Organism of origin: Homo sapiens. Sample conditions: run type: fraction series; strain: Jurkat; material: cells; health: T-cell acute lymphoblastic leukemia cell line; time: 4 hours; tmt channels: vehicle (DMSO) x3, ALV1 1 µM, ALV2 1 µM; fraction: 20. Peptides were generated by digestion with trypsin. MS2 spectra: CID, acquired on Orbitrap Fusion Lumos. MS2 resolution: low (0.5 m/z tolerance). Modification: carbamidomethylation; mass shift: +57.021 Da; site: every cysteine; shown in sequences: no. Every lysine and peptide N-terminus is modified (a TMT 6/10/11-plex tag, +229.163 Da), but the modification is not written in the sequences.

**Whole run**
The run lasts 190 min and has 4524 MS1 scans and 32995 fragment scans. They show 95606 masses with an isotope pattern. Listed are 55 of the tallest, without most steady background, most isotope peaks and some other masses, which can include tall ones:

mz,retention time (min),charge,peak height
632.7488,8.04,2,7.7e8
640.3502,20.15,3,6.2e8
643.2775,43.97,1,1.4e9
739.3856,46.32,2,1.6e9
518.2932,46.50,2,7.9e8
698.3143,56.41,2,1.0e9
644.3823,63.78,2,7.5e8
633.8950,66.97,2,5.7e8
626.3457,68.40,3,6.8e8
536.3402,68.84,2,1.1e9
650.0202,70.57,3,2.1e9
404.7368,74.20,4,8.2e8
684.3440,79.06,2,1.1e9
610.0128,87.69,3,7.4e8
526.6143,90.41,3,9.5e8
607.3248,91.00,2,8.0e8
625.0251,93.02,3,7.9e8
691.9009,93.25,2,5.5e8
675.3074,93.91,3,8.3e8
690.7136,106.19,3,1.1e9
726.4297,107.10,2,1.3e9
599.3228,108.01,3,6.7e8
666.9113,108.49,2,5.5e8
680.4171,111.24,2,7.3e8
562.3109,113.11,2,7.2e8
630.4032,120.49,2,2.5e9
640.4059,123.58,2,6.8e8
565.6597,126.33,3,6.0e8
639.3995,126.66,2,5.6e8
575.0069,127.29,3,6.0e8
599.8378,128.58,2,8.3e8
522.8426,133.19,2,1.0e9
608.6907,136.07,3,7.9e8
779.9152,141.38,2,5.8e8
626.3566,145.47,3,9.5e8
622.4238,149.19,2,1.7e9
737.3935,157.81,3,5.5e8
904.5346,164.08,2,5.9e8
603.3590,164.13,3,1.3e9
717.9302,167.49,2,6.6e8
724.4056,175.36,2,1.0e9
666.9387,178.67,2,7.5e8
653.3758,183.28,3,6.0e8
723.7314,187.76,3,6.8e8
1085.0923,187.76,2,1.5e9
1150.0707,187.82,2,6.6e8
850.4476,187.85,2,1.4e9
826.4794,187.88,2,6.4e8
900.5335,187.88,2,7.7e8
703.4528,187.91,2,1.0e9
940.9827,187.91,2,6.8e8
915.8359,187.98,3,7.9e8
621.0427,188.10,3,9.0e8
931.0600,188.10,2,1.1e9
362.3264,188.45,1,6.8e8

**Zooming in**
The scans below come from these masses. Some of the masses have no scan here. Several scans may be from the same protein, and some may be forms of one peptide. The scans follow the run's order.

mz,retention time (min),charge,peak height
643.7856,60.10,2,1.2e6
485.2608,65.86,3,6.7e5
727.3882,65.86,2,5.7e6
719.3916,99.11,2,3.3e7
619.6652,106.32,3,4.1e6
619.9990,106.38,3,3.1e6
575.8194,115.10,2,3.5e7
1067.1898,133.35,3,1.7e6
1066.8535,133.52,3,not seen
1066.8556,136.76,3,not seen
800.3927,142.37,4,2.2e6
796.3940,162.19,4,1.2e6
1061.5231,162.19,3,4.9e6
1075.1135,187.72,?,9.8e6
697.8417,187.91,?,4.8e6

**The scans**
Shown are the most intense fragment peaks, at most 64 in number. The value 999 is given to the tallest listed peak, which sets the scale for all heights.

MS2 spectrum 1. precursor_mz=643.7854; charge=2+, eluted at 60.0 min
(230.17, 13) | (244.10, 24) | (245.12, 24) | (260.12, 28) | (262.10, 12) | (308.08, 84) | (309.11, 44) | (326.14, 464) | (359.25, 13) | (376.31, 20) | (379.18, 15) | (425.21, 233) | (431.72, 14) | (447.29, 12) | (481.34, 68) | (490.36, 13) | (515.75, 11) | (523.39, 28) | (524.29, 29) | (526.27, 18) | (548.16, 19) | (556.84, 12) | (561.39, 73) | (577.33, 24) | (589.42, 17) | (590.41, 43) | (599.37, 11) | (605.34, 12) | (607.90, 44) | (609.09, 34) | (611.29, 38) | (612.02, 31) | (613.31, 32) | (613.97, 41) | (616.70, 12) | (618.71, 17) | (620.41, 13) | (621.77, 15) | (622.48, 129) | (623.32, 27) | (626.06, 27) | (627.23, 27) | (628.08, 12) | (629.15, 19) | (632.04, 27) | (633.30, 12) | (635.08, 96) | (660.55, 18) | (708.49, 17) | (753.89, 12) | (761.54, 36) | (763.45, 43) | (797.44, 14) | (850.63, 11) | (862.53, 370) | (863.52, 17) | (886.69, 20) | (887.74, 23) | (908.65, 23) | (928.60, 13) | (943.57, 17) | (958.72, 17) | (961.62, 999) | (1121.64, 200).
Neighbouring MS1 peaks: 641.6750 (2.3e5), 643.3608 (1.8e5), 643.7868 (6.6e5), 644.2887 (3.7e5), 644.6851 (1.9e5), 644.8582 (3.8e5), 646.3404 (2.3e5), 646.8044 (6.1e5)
Rank 1: EMSADVVCM(+15.99) - very high, 99%
Protein: Splicing factor 3B subunit 3 (SF3B3, Q15393)
Identified fragments:
y2-H2O 308.08
y2 326.14
y3 425.21
y4 524.29
b3 577.33
precursor-H2O^2 635.08
b5 763.45
b6 862.53
b6+i 863.52
b7 961.62
b8 1121.64

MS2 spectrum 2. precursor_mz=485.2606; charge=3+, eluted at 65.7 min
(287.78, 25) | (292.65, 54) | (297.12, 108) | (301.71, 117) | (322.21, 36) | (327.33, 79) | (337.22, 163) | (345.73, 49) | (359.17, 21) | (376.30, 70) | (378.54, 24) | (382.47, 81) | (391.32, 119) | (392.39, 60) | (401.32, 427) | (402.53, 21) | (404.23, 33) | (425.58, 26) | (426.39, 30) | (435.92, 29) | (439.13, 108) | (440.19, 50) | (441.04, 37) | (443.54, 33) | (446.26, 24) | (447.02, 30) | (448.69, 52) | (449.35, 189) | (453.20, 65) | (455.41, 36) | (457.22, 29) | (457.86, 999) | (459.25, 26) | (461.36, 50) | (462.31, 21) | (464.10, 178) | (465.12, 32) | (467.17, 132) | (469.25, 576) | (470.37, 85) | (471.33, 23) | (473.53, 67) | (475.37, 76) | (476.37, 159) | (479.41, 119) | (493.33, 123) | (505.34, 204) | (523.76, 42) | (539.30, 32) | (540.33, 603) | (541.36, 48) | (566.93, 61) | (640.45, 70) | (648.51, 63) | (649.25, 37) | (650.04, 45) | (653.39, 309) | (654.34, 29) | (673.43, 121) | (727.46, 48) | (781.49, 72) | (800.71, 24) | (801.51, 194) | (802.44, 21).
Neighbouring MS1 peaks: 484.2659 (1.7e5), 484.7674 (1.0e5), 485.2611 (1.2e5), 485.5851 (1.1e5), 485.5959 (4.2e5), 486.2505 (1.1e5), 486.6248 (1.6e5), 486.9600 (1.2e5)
Rank 1: SSTPAQLAFM(+15.99)R - very high, 99%
Protein: Host cell factor 1 (HCFC1, P51610)
Identified fragments:
b4^2 301.71
y2 322.21
b5^2 337.22
a2 376.30
y6^2 391.32
b6^2 401.32
b2 404.23
b7^2 457.86
y3 469.25
y3+i 470.37
precursor-H2O^3 479.41
b8^2 493.33
b3 505.34
y4 540.33
y4+i 541.36
y5 653.39
y5+i 654.34
b5 673.43
y6 781.49
b6 801.51
b6+i 802.44

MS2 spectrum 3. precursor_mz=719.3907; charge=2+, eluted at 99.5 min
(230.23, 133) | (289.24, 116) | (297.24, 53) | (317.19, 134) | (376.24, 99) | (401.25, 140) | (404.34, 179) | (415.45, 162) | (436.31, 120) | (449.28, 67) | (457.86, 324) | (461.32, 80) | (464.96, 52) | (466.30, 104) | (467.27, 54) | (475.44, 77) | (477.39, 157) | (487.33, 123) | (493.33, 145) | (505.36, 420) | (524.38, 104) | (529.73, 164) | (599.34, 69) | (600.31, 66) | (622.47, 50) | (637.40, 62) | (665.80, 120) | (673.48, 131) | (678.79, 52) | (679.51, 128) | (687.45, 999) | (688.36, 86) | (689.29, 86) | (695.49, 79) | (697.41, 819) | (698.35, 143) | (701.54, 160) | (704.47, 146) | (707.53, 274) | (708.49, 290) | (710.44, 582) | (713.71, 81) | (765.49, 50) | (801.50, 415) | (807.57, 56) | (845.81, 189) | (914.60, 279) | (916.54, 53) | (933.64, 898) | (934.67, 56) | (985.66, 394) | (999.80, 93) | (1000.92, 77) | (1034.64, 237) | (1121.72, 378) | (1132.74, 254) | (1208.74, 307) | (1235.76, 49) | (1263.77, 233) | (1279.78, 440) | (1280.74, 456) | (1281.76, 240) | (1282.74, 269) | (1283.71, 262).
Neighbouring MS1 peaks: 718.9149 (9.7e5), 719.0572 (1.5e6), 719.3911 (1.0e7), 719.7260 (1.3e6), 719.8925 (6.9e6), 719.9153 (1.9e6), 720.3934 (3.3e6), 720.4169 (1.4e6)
Against scan 2, this peptide measures about 15.99 Da lighter. Shared peaks include that scan's b2, b3, b5 and b6. Moved by the same mass: that scan's y4 to 524.38, y5 to 637.40, y6 to 765.49.
Rank 1: SSTPAQLAFMR - very high, 99%
Protein: Host cell factor 1 (HCFC1, P51610)
Identified fragments:
y2-NH3 or a1 289.24
b1 317.19
a2 376.24
b2 404.34
y3-NH3 436.31
a3 477.39
b3-H2O 487.33
b3 505.36
y4 524.38
y5 637.40
b5 673.48
precursor-H2O^2 710.44
y6 765.49
b6 801.50
b7 914.60
y8-NH3 916.54
y8 933.64
y8+i 934.67
b8 985.66
y9 1034.64
y10 1121.72
b9 1132.74
a10 1235.76
b10 1263.77

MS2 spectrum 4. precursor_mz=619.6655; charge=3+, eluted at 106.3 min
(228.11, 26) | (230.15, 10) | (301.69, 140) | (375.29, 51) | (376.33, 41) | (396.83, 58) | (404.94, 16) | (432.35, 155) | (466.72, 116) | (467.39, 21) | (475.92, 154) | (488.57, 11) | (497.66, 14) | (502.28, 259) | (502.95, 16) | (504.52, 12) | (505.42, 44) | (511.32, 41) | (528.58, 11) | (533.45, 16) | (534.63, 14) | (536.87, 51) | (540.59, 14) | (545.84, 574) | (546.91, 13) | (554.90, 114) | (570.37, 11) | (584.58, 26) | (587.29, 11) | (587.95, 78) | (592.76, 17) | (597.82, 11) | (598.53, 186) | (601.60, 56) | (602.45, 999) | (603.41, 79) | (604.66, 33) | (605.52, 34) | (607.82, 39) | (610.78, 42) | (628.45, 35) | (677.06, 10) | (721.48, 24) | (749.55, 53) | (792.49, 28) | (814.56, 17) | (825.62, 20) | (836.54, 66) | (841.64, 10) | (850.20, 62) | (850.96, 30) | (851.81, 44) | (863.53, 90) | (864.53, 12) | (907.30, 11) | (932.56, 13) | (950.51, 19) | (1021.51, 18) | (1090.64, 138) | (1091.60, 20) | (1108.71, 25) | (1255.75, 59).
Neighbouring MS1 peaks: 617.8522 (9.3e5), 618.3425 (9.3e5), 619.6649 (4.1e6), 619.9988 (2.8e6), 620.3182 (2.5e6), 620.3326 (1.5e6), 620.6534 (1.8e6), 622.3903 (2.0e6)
Rank 1: SFEQAASASFPEK - very high, 99%
Protein: Polycomb group protein ASXL1 (ASXL1, Q8IXJ9)
Identified fragments:
y3^2 301.69
y4^2 375.29
b5^2 396.83
b6^2 432.35
b7-H2O^2 466.72
b7^2 475.92
b8-H2O^2 502.28
y2 505.42
b8^2 511.32
b9-H2O^2 545.84
b9^2 554.90
y3 602.45
y3+i 603.41
b10^2 628.45
b4 721.48
y4 749.55
b5 792.49
y5 836.54
b6 863.53
b6+i 864.53
b7 950.51
b9-H2O 1090.64
b9 1108.71
b10 1255.75

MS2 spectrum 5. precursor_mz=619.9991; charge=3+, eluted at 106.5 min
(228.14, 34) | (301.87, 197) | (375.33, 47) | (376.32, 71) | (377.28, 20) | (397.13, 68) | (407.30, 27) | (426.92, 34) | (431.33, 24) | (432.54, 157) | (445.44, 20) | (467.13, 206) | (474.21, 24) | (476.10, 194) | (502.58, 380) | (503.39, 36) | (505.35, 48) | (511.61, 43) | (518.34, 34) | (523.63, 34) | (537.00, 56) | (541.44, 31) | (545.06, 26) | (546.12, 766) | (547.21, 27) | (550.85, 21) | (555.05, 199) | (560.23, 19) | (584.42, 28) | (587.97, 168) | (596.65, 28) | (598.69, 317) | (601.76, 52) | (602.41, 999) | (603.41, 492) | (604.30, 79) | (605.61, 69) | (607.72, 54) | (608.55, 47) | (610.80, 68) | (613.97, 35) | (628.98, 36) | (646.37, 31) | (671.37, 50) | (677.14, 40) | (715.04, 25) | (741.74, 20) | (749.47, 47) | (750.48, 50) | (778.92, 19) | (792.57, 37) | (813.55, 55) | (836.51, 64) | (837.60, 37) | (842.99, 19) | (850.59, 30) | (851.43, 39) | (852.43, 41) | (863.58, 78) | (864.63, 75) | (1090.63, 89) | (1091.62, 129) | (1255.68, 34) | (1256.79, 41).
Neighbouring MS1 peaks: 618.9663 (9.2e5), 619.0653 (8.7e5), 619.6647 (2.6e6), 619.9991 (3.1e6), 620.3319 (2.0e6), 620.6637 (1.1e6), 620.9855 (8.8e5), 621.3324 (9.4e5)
Rank 1: SFEQAASASFPEK via the M+1 peak - very high, 99%
Protein: Polycomb group protein ASXL1 (ASXL1, Q8IXJ9)
Identified fragments:
y3^2 301.87
y1 376.32
y1+i 377.28
b6^2 432.54
b7^2 476.10
b8-H2O^2 502.58
y2 505.35
b9-H2O^2 546.12
b9^2 555.05
y3-H2O 584.42
y3 602.41
y3+i 603.41
y4 749.47
b5 792.57
y5 836.51
y5+i 837.60
b6 863.58
b9-H2O 1090.63
b9-NH3 1091.62
b10 1255.68

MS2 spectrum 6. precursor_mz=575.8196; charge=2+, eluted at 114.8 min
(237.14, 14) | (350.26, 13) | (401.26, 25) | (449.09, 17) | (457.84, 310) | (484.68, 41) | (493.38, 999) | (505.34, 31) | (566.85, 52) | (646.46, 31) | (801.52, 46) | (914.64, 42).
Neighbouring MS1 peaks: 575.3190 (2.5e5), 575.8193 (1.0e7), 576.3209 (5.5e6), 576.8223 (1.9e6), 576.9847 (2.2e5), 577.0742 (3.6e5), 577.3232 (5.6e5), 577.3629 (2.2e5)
Compared with scan 3, this peptide measures about 287.14 Da lighter. The peaks in common include that scan's b3, b6 and b7. Shifted by that mass: scan 3's y4 to 237.14 (y2 here), y5 to 350.26 (y3 here), y8 to 646.46 (y6 here).
Rank 1: SSTPAQLAF - high, 90%
Protein: Host cell factor 1 (HCFC1, P51610)
Identified fragments:
y2 237.14
y3 350.26
b3 505.34
precursor-H2O^2 566.85
y6 646.46
b6 801.52
b7 914.64

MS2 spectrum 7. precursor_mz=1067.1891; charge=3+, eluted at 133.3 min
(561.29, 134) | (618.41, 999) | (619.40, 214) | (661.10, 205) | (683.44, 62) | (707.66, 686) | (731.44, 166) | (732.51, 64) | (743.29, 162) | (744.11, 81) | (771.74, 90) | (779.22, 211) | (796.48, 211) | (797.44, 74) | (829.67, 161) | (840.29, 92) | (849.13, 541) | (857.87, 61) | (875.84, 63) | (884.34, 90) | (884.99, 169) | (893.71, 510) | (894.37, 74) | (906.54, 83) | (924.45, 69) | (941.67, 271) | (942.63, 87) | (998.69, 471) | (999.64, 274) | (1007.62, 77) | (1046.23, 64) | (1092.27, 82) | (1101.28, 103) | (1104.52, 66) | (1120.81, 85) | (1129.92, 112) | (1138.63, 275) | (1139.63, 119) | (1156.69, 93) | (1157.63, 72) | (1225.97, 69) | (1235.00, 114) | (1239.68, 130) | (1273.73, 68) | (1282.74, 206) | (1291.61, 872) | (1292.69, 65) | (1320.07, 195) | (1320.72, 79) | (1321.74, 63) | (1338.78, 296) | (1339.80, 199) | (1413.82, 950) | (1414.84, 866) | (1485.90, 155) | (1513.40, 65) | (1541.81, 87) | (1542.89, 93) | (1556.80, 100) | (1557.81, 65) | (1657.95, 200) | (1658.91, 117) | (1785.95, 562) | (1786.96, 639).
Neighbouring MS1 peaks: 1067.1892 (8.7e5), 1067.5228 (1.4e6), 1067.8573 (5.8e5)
Rank 1: QTSATSTTMTVM(+15.99)ATGAPCSAGPLLGPSMAR via the M+1 peak - very high, 98%
Protein: Host cell factor 1 (HCFC1, P51610)
Identified fragments:
y5 561.29
y6 618.41
y6+i 619.40
y14^2 707.66
y7 731.44
y7+i 732.51
y15^2 743.29
y16^2 771.74
b13^2 779.22
b14^2 829.67
b15-H2O^2 849.13
b16^2 893.71
b7 906.54
y9 941.67
y9+i 942.63
y10 998.69
y10+i 999.64
b8 1007.62
b20-H2O^2 1092.27
b20^2 1101.28
b21-H2O^2 1120.81
b21^2 1129.92
b9 1138.63
y12 1156.69
y12+i 1157.63
b23^2 1235.00
b10 1239.68
y26^2 or b24^2 1291.61
b25^2 1320.07
b11-H2O 1320.72
b11 1338.78
b11+i 1339.80
y14 1413.82
y14+i 1414.84
b12 1485.90
y16 1541.81
y16+i 1542.89
b13 1556.80
b13+i 1557.81
b14 1657.95
b14+i 1658.91
b16 1785.95
b16+i 1786.96

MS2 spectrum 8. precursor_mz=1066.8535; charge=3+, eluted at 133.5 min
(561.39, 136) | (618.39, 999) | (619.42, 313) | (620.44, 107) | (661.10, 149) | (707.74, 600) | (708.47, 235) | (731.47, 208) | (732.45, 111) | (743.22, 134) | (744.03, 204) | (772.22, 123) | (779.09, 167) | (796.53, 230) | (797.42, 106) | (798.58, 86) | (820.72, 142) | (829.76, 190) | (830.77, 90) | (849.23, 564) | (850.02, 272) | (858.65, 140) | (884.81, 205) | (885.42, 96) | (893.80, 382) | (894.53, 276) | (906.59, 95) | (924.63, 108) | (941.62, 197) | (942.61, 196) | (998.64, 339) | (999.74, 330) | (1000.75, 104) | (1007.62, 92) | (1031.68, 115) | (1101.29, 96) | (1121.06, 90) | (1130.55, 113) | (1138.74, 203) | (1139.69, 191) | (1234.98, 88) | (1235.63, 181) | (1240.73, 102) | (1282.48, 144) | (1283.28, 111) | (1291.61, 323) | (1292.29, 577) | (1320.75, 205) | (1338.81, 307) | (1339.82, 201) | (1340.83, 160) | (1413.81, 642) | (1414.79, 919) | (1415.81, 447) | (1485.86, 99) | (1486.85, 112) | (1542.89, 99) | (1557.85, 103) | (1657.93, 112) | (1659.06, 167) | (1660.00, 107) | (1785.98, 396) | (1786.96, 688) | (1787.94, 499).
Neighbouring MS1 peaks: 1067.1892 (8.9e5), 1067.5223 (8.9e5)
Rank 1: QTSATSTTMTVM(+15.99)ATGAPCSAGPLLGPSMAR - high, 95%
Protein: Host cell factor 1 (HCFC1, P51610)
Identified fragments:
y5 561.39
y6 618.39
y6+i 619.42
y14^2 707.74
y7 731.47
y7+i 732.45
y15^2 743.22
b13^2 779.09
b15-H2O^2 849.23
b16^2 893.80
b7 906.59
y9-NH3 924.63
y9 941.62
y10 998.64
b8 1007.62
b20^2 1101.29
b9 or y12-H2O 1138.74
b23^2 1234.98
y26^2 or b24^2 1291.61
b11-H2O 1320.75
b11 1338.81
b11+i 1339.82
y14 1413.81
b12 1485.86
b12+i 1486.85
b14 1657.93
b16 1785.98

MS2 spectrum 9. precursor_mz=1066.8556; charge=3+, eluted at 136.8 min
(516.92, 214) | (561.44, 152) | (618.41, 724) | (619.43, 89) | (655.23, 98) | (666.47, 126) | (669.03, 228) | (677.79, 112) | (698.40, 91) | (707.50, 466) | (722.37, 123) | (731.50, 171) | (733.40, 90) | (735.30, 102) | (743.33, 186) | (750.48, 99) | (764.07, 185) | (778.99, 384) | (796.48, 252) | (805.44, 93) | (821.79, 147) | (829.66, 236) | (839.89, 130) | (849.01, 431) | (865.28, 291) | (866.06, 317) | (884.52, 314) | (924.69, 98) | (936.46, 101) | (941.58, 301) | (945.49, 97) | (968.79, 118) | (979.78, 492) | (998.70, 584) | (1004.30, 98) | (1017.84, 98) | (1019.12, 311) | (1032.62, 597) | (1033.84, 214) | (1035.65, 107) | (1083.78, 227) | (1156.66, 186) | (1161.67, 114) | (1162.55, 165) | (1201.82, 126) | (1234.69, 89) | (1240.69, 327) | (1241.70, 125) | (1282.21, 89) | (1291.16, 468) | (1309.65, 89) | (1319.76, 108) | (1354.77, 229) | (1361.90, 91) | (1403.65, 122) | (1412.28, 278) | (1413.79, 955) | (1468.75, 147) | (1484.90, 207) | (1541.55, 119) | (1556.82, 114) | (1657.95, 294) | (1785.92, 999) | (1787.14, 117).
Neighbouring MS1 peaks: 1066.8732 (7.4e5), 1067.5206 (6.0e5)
Same precursor as scan 8, but 3 min later. A modification may sit on another residue here, which would move the fragments between the two sites. The peaks in common include scan 8's b23^2, y5, y6, y7, y9, y10, y14 and y14^2.
Rank 1: QTSATSTTM(+15.99)TVMATGAPCSAGPLLGPSMAR - high, 85% or none of these - very low, 15%
Protein: Host cell factor 1 (HCFC1, P51610)
Identified fragments:
y5 561.44
y6 618.41
y6+i 619.43
y14^2 707.50
y7 731.50
b13^2 778.99
b6 805.44
b14^2 829.66
b16-H2O^2 884.52
y9 941.58
y10 998.70
y12 1156.66
b23^2 1234.69
b24-H2O^2 1282.21
b24^2 1291.16
b25^2 1319.76
b11 1354.77
y28-H2O^2 1361.90
y14 1413.79
y15 1484.90
b13 1556.82
b14 1657.95
b16 1785.92

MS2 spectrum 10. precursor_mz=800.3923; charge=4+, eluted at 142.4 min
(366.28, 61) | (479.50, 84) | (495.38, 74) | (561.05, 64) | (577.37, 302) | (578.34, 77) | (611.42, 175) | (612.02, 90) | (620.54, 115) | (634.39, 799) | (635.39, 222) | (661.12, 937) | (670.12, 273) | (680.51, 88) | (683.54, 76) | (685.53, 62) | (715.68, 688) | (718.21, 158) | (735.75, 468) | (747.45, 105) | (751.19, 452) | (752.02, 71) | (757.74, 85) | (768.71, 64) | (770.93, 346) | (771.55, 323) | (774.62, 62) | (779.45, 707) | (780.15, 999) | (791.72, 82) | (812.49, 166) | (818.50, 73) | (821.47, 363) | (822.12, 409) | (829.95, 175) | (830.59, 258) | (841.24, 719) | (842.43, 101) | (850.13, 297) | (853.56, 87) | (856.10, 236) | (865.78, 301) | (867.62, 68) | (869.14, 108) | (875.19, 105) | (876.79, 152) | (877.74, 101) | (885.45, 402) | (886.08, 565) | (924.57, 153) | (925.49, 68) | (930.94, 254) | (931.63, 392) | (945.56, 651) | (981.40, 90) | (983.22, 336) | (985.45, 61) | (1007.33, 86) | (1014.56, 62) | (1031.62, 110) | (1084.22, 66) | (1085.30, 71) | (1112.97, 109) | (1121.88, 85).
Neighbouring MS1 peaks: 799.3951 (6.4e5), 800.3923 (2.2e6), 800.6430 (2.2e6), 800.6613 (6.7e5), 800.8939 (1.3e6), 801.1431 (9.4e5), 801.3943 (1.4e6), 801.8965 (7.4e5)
Rank 1: QTSATSTTMTVMATGAPCSAGPLLGPSM(+15.99)AR - high, 90%
Protein: Host cell factor 1 (HCFC1, P51610)
Identified fragments:
y9^2 479.50
y5 577.37
y5+i 578.34
y6 634.39
y6+i 635.39
b5 718.21
y7 747.45
y15^2 751.19
y16^2 779.45
y17^2 829.95
b15^2 850.13
y18^2 865.78
b16^2 885.45
y19^2 930.94
b8 1007.33
y10 1014.56
b20-H2O^2 1084.22
b21^2 1121.88

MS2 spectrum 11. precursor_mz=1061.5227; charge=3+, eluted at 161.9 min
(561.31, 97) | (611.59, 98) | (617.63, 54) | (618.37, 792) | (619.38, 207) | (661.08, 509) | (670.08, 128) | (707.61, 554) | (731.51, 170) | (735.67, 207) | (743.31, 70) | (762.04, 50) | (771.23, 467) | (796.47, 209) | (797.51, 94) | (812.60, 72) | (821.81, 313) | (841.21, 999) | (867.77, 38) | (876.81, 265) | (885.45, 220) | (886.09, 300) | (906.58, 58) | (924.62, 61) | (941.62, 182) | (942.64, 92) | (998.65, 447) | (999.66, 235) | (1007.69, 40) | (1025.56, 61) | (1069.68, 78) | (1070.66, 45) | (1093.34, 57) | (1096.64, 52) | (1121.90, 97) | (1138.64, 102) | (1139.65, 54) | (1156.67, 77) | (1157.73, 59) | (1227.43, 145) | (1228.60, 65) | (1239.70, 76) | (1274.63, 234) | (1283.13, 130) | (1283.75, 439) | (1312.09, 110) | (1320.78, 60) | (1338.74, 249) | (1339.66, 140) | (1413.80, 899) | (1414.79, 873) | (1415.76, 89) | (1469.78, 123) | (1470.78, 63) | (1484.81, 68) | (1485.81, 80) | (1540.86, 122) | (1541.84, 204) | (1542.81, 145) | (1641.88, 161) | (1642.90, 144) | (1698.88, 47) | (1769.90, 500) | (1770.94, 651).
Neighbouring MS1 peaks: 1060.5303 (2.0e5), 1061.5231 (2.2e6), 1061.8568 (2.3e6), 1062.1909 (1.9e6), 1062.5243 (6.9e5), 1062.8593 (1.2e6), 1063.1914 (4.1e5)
Compared with scan 8, the neutral mass is about 15.99 Da lighter. The peaks in common include that scan's b11, y5, y6, y7, y9, y10, y14 and y14^2. Moved by the same mass, divided by the ion's charge: that scan's b12 to 1469.78, b14 to 1641.88, b16 to 1769.90, b16^2 to 885.45, b20^2 to 1093.34.
Rank 1: QTSATSTTMTVMATGAPCSAGPLLGPSMAR - very high, 98%
Protein: Host cell factor 1 (HCFC1, P51610)
Identified fragments:
y5 561.31
y6 618.37
y6+i 619.38
b11^2 670.08
y14^2 707.61
y7 731.51
b12^2 735.67
y16^2 or b13^2 771.23
y17^2 821.81
b15-H2O^2 841.21
b16^2 885.45
b7 906.58
y9-NH3 924.62
y9 941.62
y9+i 942.64
y10 998.65
y10+i 999.66
b8 1007.69
y11 1069.68
y11+i 1070.66
b20^2 1093.34
b21^2 1121.90
b9 1138.64
y12 1156.67
y12+i 1157.73
b10 1239.70
b24^2 1283.13
b25^2 1312.09
b11-H2O 1320.78
b11 1338.74
b11+i 1339.66
y14 1413.80
y14+i 1414.79
b12 1469.78
b12+i 1470.78
y15 1484.81
b13 1540.86
y16 1541.84
y16+i 1542.81
b14 1641.88
b15 1698.88
b16 1769.90
b16+i 1770.94

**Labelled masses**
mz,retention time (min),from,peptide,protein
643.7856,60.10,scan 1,EMSADVVCM(+15.99),SF3B3
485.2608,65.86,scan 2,SSTPAQLAFM(+15.99)R,HCFC1
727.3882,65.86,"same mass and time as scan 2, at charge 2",SSTPAQLAFM(+15.99)R,HCFC1
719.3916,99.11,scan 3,SSTPAQLAFMR,HCFC1
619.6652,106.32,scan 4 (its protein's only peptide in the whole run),SFEQAASASFPEK,ASXL1 (rests on one peptide)
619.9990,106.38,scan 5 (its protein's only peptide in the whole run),SFEQAASASFPEK via the M+1 peak,ASXL1 (rests on one peptide)
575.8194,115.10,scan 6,SSTPAQLAF,HCFC1
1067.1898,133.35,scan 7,QTSATSTTMTVM(+15.99)ATGAPCSAGPLLGPSMAR via the M+1 peak,HCFC1
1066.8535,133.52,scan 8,QTSATSTTMTVM(+15.99)ATGAPCSAGPLLGPSMAR,HCFC1
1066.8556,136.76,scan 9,QTSATSTTM(+15.99)TVMATGAPCSAGPLLGPSMAR,HCFC1
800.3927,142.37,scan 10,QTSATSTTMTVMATGAPCSAGPLLGPSM(+15.99)AR,HCFC1
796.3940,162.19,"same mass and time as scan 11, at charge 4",QTSATSTTMTVMATGAPCSAGPLLGPSMAR,HCFC1
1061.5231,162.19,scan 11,QTSATSTTMTVMATGAPCSAGPLLGPSMAR,HCFC1
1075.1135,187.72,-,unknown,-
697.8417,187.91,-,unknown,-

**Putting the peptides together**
- Scans 2, 3, 6, 7, 8, 9, 10 and 11: 3 peptides of Host cell factor 1 (HCFC1, P51610). These scans cover residues 1170-1199 and 1940-1950 of its 2035 residues.